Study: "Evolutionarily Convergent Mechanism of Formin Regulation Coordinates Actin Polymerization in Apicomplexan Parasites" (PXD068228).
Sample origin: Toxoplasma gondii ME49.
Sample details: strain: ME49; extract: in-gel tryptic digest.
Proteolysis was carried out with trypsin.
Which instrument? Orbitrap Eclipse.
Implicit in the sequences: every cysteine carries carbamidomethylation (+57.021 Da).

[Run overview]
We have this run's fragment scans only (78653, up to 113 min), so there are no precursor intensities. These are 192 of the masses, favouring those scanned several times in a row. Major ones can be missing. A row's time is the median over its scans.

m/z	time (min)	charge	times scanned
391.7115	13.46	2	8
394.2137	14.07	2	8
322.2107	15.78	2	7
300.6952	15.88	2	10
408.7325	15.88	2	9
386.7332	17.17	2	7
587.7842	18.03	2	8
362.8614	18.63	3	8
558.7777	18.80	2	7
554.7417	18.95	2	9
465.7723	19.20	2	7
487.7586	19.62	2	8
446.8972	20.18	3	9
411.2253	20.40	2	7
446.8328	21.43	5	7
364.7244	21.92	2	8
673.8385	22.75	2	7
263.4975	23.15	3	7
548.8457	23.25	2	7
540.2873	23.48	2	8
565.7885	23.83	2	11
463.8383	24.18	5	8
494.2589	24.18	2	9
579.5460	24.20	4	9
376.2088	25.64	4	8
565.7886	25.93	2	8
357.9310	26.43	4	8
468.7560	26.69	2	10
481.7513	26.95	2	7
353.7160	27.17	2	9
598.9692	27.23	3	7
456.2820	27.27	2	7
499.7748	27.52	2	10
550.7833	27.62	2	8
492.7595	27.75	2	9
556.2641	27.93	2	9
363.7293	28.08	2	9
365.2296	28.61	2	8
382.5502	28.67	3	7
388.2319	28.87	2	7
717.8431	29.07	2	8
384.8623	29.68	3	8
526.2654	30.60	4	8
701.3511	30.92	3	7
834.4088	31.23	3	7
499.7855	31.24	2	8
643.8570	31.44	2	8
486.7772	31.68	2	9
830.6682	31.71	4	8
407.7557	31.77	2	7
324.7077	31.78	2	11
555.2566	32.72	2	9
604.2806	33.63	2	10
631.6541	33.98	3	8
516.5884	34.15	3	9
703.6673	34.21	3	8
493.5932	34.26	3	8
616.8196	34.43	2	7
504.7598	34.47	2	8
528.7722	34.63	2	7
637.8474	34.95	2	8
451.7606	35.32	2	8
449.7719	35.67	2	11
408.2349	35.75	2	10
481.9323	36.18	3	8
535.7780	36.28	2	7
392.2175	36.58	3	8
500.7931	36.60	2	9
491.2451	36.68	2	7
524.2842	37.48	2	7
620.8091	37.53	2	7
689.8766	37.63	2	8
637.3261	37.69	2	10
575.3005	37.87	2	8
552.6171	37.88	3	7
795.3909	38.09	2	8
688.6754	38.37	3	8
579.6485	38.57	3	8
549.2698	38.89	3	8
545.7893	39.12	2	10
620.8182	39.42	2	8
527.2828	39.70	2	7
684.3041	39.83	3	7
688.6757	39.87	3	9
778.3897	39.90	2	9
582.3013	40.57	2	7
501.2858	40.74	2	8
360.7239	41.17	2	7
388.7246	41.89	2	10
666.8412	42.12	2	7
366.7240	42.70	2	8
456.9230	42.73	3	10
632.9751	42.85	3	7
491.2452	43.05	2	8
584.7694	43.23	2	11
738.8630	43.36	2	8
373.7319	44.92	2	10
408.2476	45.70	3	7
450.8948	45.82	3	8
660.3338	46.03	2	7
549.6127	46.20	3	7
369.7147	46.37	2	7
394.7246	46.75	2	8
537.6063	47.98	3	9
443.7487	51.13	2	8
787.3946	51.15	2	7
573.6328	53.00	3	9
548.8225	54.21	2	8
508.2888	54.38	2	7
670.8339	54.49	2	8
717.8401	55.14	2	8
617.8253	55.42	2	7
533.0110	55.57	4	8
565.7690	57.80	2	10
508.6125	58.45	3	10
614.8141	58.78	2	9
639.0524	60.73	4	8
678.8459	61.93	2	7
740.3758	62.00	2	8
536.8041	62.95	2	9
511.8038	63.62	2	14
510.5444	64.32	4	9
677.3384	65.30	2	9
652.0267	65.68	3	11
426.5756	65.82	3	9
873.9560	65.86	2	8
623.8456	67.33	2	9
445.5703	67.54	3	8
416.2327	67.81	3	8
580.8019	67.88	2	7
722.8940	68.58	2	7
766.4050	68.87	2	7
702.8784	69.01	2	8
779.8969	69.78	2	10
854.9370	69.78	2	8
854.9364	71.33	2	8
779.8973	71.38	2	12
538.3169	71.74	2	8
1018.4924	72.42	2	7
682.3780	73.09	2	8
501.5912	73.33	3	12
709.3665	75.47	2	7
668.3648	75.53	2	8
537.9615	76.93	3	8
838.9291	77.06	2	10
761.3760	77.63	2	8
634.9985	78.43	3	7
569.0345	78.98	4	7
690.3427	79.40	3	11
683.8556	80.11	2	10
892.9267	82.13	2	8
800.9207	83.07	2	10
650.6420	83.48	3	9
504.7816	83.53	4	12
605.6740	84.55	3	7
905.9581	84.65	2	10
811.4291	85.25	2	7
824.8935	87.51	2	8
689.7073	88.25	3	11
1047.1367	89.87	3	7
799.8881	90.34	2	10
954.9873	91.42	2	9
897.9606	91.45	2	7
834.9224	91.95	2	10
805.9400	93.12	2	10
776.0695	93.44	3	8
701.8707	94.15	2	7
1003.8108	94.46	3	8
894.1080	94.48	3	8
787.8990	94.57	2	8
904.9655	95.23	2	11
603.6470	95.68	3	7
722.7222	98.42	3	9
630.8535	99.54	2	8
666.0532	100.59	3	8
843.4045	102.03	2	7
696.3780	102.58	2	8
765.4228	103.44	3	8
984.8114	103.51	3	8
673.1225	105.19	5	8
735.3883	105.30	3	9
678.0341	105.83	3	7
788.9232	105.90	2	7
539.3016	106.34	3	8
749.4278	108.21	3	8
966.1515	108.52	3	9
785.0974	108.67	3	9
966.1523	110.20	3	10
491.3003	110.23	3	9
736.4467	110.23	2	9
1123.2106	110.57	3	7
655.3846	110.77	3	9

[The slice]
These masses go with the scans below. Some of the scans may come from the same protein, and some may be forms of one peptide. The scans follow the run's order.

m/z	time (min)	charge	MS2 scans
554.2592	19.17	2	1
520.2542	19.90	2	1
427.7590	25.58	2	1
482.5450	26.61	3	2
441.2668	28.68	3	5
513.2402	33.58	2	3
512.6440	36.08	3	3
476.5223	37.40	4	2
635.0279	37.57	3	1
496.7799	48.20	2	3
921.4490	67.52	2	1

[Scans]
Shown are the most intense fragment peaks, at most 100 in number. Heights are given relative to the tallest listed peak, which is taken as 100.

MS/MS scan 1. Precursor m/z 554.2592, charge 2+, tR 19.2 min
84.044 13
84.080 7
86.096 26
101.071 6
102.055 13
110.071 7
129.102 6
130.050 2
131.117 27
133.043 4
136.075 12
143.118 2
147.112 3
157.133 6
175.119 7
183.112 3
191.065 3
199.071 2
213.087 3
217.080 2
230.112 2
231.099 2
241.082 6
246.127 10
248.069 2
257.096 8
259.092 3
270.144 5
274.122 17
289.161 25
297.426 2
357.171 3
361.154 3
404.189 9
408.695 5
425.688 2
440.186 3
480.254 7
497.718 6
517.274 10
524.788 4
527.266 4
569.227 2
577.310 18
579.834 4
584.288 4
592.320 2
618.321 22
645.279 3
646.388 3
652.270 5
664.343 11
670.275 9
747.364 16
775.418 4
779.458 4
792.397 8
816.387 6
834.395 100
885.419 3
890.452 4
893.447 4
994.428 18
Ion assignments:
84.04,Imm-E-H2O
86.10,Imm-L/I
102.06,Imm-E
133.04,Imm-C(cam)
175.12,y1
199.07,int(SE-H2O)
213.09,int(ET-H2O)
217.08,int(SE)
231.10,int(ET)
246.13,a2
248.07,int(CS)
274.12,b2
289.16,y3
361.15,b3
404.19,y4
408.70,y8-H2O++
497.72,y9++
517.27,y5
618.32,y6
747.36,y7
816.39,y8-H2O
834.40,y8
994.43,y9
Assignment: LCSETIDGGR
Confidence: high
Protein: Microneme protein, putative (TGME49_208730, S8GKM2)

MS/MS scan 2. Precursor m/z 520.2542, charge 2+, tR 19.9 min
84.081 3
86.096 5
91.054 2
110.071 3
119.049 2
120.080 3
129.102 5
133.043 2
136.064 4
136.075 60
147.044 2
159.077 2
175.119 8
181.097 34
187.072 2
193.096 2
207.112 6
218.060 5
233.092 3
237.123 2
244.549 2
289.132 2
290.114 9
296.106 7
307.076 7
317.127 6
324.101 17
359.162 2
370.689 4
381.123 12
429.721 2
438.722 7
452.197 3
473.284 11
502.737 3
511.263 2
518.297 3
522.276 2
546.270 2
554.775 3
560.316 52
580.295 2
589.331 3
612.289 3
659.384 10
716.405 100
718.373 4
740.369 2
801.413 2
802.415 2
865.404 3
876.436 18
Ion assignments:
133.04,Imm-C(cam)
136.08,Imm-Y
175.12,y1
218.06,int(CG)
296.11,a2
317.13,int(CGV)
324.10,b2
381.12,b3
429.72,y9-H2O++
438.72,y9++
473.28,y5
560.32,y6
659.38,y7
716.41,y8
876.44,y9
Assignment: YCGVSGAVAR
Confidence: high
Protein: Microneme protein, putative (TGME49_208730, S8GKM2)

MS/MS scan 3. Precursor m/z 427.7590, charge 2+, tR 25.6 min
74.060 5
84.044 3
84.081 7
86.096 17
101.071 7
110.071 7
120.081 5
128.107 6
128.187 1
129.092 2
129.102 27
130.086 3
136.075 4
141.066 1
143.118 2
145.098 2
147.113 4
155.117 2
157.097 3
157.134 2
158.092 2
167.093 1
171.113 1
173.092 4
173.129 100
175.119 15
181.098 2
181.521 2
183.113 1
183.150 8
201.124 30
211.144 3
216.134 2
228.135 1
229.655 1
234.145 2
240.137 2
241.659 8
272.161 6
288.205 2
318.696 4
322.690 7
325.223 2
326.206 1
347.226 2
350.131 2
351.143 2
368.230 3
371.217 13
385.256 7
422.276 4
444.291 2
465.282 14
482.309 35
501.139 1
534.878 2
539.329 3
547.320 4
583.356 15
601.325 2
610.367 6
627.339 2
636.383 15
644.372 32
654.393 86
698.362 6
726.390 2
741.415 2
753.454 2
Ion assignments:
74.06,a1
86.10,Imm-L/I
143.12,int(VA-CO)
145.10,int(AT-CO)
158.09,y1-NH3
171.11,int(VA)
173.09,int(AT)
173.13,a2
175.12,y1
183.11,b2-H2O
183.15,int(PL-CO)
201.12,b2
211.14,int(PL)
241.66,y4++
272.16,b3
288.21,y2
318.70,y6-H2O++
368.23,y3-NH3
385.26,y3
465.28,y4-NH3
482.31,y4
583.36,y5
636.38,y6-H2O
654.39,y6
Assignment: TVATPPLR
Confidence: high
Protein: Microneme protein, putative (TGME49_208730, S8GKM2)

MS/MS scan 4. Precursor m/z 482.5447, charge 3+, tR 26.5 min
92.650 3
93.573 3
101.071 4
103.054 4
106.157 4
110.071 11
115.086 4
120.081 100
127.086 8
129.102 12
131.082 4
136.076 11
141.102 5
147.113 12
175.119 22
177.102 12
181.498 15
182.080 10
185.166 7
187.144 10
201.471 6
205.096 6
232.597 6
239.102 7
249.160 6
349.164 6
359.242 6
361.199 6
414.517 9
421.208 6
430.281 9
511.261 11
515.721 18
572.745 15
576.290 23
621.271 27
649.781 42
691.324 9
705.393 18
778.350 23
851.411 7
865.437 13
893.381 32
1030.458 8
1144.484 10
Ion assignments:
101.07,Imm-Q
110.07,Imm-H
120.08,Imm-F
175.12,y1
177.10,a2
205.10,b2
349.16,int(PGGH)
361.20,y2
414.52,y11+++
515.72,y8++
572.75,y10++
576.29,y4
621.27,y11++
649.78,y12++
691.32,y5
778.35,y6
893.38,y7
1144.48,y10
Assignment: FGPGGHDSDSQWR
Confidence: high
Protein: Microneme protein, putative (TGME49_208730, S8GKM2)

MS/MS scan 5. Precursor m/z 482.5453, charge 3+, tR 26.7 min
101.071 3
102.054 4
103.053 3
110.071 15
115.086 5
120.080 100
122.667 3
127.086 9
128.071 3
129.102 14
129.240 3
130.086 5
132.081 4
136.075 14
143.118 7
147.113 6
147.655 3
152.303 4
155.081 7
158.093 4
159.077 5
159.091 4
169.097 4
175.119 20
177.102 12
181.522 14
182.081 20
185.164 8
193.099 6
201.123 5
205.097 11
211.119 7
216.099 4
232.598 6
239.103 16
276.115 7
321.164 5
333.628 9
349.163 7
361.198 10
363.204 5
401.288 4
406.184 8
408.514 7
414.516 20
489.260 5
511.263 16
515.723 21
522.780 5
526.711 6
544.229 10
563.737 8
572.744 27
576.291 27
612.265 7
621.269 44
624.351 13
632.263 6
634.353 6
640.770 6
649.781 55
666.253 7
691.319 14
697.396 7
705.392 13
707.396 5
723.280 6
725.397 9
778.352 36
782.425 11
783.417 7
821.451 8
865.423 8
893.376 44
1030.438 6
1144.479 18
Same precursor as scan 4 and at about the same time. Recurring here: that scan's y6, y7, y8++, y10, y10++, y11++, y11+++ and y12++.
Ion assignments:
101.07,Imm-Q
110.07,Imm-H
120.08,Imm-F
127.09,int(GP-CO)
155.08,int(GP)
158.09,y1-NH3
159.09,Imm-W
175.12,y1
177.10,a2
205.10,b2
216.10,int(SQ)
349.16,int(PGGH)
361.20,y2
414.52,y11+++
489.26,y3
515.72,y8++
544.23,y9++
563.74,y10-H2O++
572.74,y10++
576.29,y4
612.27,y11-H2O++
621.27,y11++
640.77,y12-H2O++
649.78,y12++
691.32,y5
778.35,y6
893.38,y7
1030.44,y8
1144.48,y10
Assignment: FGPGGHDSDSQWR
Confidence: high
Protein: Microneme protein, putative (TGME49_208730, S8GKM2)

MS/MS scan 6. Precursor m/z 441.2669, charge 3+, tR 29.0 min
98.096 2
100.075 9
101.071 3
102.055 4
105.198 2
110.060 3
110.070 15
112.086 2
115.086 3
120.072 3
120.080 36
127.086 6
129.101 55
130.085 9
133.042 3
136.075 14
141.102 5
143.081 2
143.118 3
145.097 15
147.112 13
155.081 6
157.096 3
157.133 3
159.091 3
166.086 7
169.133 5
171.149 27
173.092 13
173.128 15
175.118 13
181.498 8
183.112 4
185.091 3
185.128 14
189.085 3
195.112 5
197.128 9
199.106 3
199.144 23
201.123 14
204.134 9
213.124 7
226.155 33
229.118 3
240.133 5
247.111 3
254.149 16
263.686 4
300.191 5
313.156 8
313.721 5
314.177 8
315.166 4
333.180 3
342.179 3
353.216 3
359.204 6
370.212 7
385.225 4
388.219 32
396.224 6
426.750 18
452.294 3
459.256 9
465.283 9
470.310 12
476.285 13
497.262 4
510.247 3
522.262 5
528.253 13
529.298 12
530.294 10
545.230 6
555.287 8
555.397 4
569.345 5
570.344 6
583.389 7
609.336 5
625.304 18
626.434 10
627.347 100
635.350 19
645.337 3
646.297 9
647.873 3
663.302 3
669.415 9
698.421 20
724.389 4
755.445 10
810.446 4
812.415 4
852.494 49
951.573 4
Ion assignments:
129.10,y1-H2O
130.09,y1-NH3
145.10,a2
147.11,y1
155.08,b2-H2O
173.09,b2
204.13,y2
240.13,int(PAA)
254.15,b3-H2O
300.19,int(TVV)
314.18,y7++
353.22,b4-H2O
370.21,y4-H2O
388.22,y4
426.75,y9++
459.26,y5
465.28,int(PKPAA)
476.29,y10++
530.29,y6
609.34,y7-H2O
627.35,y7
755.45,y8
852.49,y9
Assignment: ATVVVPKPAAPSGK
Confidence: high
Protein: Microneme protein, putative (TGME49_208730, S8GKM2)

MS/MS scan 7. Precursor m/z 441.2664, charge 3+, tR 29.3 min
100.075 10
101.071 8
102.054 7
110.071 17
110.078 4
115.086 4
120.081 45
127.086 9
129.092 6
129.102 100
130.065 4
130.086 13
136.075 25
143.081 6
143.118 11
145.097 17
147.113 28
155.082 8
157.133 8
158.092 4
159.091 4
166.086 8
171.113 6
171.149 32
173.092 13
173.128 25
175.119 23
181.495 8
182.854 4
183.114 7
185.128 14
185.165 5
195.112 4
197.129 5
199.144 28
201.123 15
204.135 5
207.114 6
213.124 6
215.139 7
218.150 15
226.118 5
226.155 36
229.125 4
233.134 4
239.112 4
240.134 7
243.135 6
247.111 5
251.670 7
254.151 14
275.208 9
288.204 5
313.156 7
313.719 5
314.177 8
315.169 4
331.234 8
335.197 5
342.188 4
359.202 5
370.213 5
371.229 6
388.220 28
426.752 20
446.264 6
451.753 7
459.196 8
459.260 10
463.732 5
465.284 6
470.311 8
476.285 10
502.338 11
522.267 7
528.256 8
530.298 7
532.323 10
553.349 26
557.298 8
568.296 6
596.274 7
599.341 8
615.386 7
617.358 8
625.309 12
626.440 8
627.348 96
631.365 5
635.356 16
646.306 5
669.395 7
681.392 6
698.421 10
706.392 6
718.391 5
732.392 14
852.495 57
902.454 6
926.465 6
The same precursor as scan 6 and at about the same time. Recurring here: that scan's y4, y5, y6, y7, y7++, y9, y9++ and y10++.
Ion assignments:
129.10,y1-H2O
130.09,y1-NH3
145.10,a2
147.11,y1
155.08,b2-H2O
173.09,b2
204.14,y2
240.13,int(PAA)
254.15,b3-H2O
314.18,y7++
370.21,y4-H2O
371.23,b4
388.22,y4
426.75,y9++
459.26,y5
465.28,int(PKPAA)
476.29,y10++
530.30,y6
627.35,y7
852.50,y9
Assignment: ATVVVPKPAAPSGK
Confidence: high
Protein: Microneme protein, putative (TGME49_208730, S8GKM2)

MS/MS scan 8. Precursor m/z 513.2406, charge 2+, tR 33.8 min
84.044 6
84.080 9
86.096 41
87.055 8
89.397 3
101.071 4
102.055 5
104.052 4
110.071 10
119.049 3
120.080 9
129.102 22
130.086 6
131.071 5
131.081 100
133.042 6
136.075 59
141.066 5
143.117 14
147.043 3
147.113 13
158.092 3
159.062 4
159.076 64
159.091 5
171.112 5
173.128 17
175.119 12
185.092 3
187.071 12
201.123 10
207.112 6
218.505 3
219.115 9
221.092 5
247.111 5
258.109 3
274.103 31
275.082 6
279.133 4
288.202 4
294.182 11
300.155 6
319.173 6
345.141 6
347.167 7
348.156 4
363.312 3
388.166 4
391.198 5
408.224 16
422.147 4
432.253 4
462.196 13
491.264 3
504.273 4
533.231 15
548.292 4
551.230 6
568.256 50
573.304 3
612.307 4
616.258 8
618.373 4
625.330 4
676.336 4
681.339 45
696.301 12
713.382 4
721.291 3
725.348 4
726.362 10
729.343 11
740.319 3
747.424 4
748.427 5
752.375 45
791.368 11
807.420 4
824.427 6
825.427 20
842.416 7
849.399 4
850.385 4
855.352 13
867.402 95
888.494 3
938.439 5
Ion assignments:
84.08,Imm-K-NH3
86.10,Imm-L/I
87.06,Imm-N
120.08,Imm-F
129.10,y1-H2O
130.09,y1-NH3
131.08,a2
133.04,Imm-C(cam)
141.07,b2-H2O
147.11,y1
159.08,b2
187.07,int(AD)
258.11,int(ADA)
274.10,b3
275.08,int(CN)
294.18,y2
300.16,int(DAL)
345.14,b4
388.17,int(LCN)
391.20,y3-NH3
408.22,y3
422.15,int(CNF)
551.23,y4-NH3
568.26,y4
681.34,y5
752.38,y6
849.40,y7-H2O
867.40,y7
938.44,y8
Assignment: SADALCNFK
Confidence: high
Protein: Microneme protein, putative (TGME49_208730, S8GKM2)

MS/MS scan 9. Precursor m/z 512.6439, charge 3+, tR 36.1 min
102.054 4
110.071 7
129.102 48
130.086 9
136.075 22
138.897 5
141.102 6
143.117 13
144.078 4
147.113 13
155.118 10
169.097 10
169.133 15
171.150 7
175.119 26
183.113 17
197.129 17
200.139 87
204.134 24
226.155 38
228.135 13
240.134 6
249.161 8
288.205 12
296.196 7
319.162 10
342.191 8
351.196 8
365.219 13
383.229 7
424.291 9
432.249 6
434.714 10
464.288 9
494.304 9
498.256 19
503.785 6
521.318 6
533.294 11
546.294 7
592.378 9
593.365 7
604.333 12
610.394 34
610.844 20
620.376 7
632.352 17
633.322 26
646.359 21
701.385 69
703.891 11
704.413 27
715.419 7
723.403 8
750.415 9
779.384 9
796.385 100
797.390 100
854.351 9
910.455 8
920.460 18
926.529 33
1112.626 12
Ion assignments:
129.10,y1-H2O
130.09,y1-NH3
147.11,y1
204.13,y2
226.16,b2
296.20,int(PVV)
319.16,y3
342.19,y7-H2O++
351.20,y7++
383.23,int(PVVS)
424.29,b4
432.25,y4
494.30,b5-NH3
498.26,int(PATLD)
533.29,y5
592.38,b6-H2O
593.37,b6-NH3
604.33,y6
610.39,b6
701.39,y7
704.41,y14++
926.53,y9
1112.63,y11
Assignment: KPVVSVPKPATLDGK
Confidence: high
Protein: Microneme protein, putative (TGME49_208730, S8GKM2)

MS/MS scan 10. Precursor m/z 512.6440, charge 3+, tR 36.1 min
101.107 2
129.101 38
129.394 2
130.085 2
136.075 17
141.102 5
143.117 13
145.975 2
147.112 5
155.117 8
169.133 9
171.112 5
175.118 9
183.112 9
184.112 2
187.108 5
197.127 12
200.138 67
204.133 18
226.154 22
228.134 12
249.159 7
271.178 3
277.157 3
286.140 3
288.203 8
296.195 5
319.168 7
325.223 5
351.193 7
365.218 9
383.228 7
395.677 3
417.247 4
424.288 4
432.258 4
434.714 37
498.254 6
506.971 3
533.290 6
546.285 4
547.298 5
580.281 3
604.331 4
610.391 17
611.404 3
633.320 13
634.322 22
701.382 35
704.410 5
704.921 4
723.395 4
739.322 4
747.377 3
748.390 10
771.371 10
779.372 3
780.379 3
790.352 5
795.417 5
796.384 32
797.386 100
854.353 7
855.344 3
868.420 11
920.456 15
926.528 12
The same precursor as scan 9 and at about the same time. Shared peaks include scan 9's y1, y2, y5, y6, y7, y7++, y9 and y14++.
Ion assignments:
101.11,a1
129.10,y1-H2O
130.09,y1-NH3
147.11,y1
187.11,y2-NH3
204.13,y2
226.15,b2
286.14,int(LDG)
296.20,int(PVV)
325.22,b3
351.19,y7++
383.23,int(PVVS)
424.29,b4
498.25,int(PATLD)
506.97,precursor-NH3+++
533.29,y5
604.33,y6
610.39,b6
701.38,y7
704.41,y14++
926.53,y9
Assignment: KPVVSVPKPATLDGK
Confidence: high
Protein: Microneme protein, putative (TGME49_208730, S8GKM2)

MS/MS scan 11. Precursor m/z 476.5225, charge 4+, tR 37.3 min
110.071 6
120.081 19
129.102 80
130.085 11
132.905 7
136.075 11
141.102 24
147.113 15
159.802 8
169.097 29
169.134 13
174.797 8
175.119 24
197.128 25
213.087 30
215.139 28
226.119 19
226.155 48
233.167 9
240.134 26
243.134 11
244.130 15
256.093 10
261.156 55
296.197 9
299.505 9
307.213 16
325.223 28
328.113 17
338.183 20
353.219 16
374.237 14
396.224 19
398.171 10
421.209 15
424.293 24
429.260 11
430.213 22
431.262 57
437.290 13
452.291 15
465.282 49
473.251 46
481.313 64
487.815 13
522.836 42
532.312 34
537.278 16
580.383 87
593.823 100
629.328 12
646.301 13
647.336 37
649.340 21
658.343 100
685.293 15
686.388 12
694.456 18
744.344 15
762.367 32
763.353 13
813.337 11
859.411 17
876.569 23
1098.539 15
Ion assignments:
129.10,y1-H2O
130.09,y1-NH3
141.10,int(PA-CO)
147.11,y1
169.10,int(PA)
169.13,int(PV-CO)
197.13,int(PV)
213.09,int(PD)
226.16,b2
240.13,int(PAA)
244.13,y2-NH3
261.16,y2
296.20,int(PVV)
307.21,b3-H2O
325.22,b3
328.11,int(PDD)
353.22,int(PVVG)
374.24,y3
421.21,y8-H2O++
424.29,b4
430.21,y8++
431.26,y4
452.29,int(PVVGV)
465.28,int(PKPAA)
481.31,b5
522.84,b11++
532.31,y5
580.38,b6
629.33,y6-H2O
647.34,y6
686.39,b14++
744.34,y7-H2O
762.37,y7
859.41,y8
1098.54,y11
Assignment: KPVVGVPKPAAPDDTGINK
Confidence: high
Protein: Microneme protein, putative (TGME49_208730, S8GKM2)

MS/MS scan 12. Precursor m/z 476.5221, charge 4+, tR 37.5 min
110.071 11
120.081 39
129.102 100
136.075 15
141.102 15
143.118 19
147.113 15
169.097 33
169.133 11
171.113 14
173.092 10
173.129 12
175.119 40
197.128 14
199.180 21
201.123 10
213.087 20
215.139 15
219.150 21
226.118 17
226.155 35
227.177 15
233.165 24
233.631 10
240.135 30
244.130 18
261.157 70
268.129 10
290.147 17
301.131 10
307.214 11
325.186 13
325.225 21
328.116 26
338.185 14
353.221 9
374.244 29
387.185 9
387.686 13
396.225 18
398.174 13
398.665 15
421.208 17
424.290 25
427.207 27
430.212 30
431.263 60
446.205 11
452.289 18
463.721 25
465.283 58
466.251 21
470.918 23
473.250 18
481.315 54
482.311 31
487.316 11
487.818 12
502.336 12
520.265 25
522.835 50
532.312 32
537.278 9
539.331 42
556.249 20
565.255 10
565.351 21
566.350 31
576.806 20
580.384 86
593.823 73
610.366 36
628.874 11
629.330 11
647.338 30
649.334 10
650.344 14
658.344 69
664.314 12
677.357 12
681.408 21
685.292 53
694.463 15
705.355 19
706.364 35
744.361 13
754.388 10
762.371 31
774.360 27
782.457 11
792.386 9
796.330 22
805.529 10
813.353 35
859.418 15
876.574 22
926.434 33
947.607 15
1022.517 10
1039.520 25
Same precursor as scan 11 and at about the same time. Shared peaks include that scan's y2, y3, y4, y5, y6, y7, y8 and y8++.
Ion assignments:
129.10,y1-H2O
147.11,y1
226.16,b2
240.14,int(PAA)
244.13,y2-NH3
261.16,y2
307.21,b3-H2O
325.23,b3
328.12,int(PDD)
353.22,int(PVVG)
374.24,y3
421.21,y8-H2O++
424.29,b4
430.21,y8++
431.26,y4
452.29,int(PVVGV)
465.28,int(PKPAA)
481.32,b5
487.32,b10++
487.82,b10++ iso1
522.84,b11++
532.31,y5
580.38,b6
628.87,b13++
629.33,y6-H2O
647.34,y6
744.36,y7-H2O
762.37,y7
805.53,b8
859.42,y8
Assignment: KPVVGVPKPAAPDDTGINK
Confidence: high
Protein: Microneme protein, putative (TGME49_208730, S8GKM2)
Looks chimeric with: KFLLLQEEHDR, charge 3, m/z 476.59; its peaks: y1 175.12, y2 290.15, y3 427.21, y4 556.25, y5 685.29, y6 813.35, y7 926.43, y8 1039.52

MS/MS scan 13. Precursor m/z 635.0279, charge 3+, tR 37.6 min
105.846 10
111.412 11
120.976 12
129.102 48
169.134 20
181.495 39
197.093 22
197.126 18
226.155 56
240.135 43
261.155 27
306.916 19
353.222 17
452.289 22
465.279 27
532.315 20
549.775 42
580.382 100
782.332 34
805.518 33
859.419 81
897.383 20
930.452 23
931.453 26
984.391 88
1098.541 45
Same neutral mass as scan 11, in a different charge state and at about the same time. Shared peaks include that scan's b2, b6, y2, y5, y8 and y11.
Ion assignments:
129.10,y1-H2O
169.13,int(PV-CO)
197.13,int(PV)
226.16,b2
240.14,int(PAA)
261.16,y2
452.29,int(PVVGV)
465.28,int(PKPAA)
532.32,y5
549.78,y11++
580.38,b6
859.42,y8
930.45,y9
931.45,y9 iso1
1098.54,y11
Assignment: KPVVGVPKPAAPDDTGINK
Confidence: fairly high
Protein: Microneme protein, putative (TGME49_208730, S8GKM2)

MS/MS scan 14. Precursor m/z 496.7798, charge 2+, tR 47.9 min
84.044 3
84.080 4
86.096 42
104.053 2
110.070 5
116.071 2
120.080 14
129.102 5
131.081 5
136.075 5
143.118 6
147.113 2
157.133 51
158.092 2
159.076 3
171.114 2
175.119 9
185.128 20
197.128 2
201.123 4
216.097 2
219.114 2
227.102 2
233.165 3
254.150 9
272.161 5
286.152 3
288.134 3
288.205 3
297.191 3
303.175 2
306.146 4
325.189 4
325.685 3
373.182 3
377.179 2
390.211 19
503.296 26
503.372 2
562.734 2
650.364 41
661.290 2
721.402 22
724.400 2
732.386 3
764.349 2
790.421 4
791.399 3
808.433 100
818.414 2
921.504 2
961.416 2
Ion assignments:
84.04,Imm-Q-NH3
86.10,Imm-L/I
120.08,Imm-F
131.08,int(SA-CO)
157.13,a2
158.09,y1-NH3
159.08,int(SA)
175.12,y1
185.13,b2
201.12,int(LS)
216.10,int(SQ)
219.11,int(AF)
254.15,b3-H2O
272.16,b3
286.15,y2-NH3
288.13,int(SAF-H2O)
303.18,y2
306.15,int(SAF)
325.19,b4-H2O
325.69,y5++
373.18,y3-NH3
390.21,y3
503.30,y4
650.36,y5
721.40,y6
790.42,y7-H2O
791.40,y7-NH3
808.43,y7
Assignment: ALSAFISQR
Confidence: high
Protein: Microneme protein, putative (TGME49_208730, S8GKM2)

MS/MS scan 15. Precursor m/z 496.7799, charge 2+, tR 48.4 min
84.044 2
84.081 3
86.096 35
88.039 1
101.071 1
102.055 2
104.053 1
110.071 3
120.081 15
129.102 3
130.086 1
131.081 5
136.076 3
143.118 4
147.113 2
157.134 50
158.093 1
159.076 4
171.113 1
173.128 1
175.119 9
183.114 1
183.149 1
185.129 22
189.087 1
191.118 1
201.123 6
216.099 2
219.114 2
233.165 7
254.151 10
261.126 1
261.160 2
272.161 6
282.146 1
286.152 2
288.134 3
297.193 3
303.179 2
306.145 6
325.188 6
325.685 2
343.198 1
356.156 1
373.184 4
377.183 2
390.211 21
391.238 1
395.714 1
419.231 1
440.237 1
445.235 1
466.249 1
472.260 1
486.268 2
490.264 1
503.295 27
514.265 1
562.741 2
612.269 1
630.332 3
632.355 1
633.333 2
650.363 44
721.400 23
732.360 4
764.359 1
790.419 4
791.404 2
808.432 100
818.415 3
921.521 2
Same precursor as scan 14 and at about the same time. The peaks in common include scan 14's y1, y2, y3, y4, y5, y5++, y6 and y7.
Ion assignments:
84.04,Imm-Q-NH3
86.10,Imm-L/I
101.07,Imm-Q
120.08,Imm-F
131.08,int(SA-CO)
157.13,a2
158.09,y1-NH3
159.08,int(SA)
173.13,int(LS-CO)
175.12,y1
183.11,int(LS-H2O)
185.13,b2
191.12,int(AF-CO)
201.12,int(LS)
216.10,int(SQ)
219.11,int(AF)
233.17,int(FI-CO)
254.15,b3-H2O
261.16,int(FI)
272.16,b3
286.15,y2-NH3
288.13,int(SAF-H2O)
303.18,y2
306.15,int(SAF)
325.19,b4-H2O
325.69,y5++
343.20,b4
373.18,y3-NH3
390.21,y3
395.71,y7-H2O++
419.23,int(LSAF)
472.26,b5-H2O
486.27,y4-NH3
490.26,b5
503.30,y4
632.36,y5-H2O
633.33,y5-NH3
650.36,y5
721.40,y6
790.42,y7-H2O
791.40,y7-NH3
808.43,y7
921.52,y8
Assignment: ALSAFISQR
Confidence: high
Protein: Microneme protein, putative (TGME49_208730, S8GKM2)

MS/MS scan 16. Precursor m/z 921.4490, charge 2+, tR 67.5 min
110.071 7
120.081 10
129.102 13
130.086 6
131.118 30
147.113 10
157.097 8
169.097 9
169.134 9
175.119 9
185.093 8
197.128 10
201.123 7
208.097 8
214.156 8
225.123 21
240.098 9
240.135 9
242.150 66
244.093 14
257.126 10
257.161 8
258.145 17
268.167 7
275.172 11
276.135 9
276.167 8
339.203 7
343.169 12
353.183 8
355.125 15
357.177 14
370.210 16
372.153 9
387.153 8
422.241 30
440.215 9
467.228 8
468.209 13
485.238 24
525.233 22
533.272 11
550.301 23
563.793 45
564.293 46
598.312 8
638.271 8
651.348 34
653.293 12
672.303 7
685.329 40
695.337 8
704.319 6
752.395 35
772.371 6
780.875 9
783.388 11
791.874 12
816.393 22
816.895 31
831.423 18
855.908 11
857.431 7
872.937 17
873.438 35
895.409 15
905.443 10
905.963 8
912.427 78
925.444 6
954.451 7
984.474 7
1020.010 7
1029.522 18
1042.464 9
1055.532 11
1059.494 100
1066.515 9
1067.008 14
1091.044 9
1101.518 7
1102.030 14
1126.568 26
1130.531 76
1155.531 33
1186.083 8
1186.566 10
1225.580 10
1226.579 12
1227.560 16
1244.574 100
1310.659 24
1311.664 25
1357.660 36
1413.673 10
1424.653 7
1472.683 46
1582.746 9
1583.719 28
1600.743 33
Ion assignments:
120.08,Imm-F
129.10,y1-H2O
130.09,y1-NH3
147.11,y1
214.16,a2
225.12,b2-NH3
242.15,b2
244.09,int(QD)
257.13,int(QQ)
257.16,y2-H2O
258.15,y2-NH3
275.17,y2
276.14,int(QF)
353.18,b3-NH3
357.18,int(QDL)
370.21,b3
372.15,int(QQD)
422.24,y3
467.23,b4-H2O
468.21,b4-NH3
485.24,b4
533.27,y4-NH3
550.30,y4
651.35,y5
695.34,b6-NH3
752.40,y6
791.87,y13-H2O++
855.91,y14-H2O++
912.43,y7
1042.46,y8-NH3
1059.49,y8
1130.53,y9
1244.57,y10
1357.66,y11
1472.68,y12
1582.75,y13-H2O
1583.72,y13-NH3
1600.74,y13
Assignment: LQQDLNAFCTTQFQK
Confidence: high
Protein: Microneme protein, putative (TGME49_208730, S8GKM2)

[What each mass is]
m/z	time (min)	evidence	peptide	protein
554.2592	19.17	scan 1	LCSETIDGGR	Microneme protein, putative (S8GKM2)
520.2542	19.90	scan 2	YCGVSGAVAR	Microneme protein, putative (S8GKM2)
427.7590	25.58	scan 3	TVATPPLR	Microneme protein, putative (S8GKM2)
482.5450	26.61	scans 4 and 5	FGPGGHDSDSQWR	Microneme protein, putative (S8GKM2)
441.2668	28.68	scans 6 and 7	ATVVVPKPAAPSGK	Microneme protein, putative (S8GKM2)
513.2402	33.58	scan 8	SADALCNFK	Microneme protein, putative (S8GKM2)
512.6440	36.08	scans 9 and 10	KPVVSVPKPATLDGK	Microneme protein, putative (S8GKM2)
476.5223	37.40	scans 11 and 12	KPVVGVPKPAAPDDTGINK	Microneme protein, putative (S8GKM2)
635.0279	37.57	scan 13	KPVVGVPKPAAPDDTGINK	Microneme protein, putative (S8GKM2)
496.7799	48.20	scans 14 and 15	ALSAFISQR	Microneme protein, putative (S8GKM2)
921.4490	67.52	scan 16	LQQDLNAFCTTQFQK	Microneme protein, putative (S8GKM2)

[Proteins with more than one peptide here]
- Scans 1, 2, 3, 4, 5, 6, 7, 8, 9, 10, 11, 12, 13, 14, 15 and 16: 10 peptides of Microneme protein, putative (TGME49_208730, S8GKM2). These scans cover residues 245-258, 392-406, 428-446, 539-586, 620-636 and 647-655 of its 999 residues.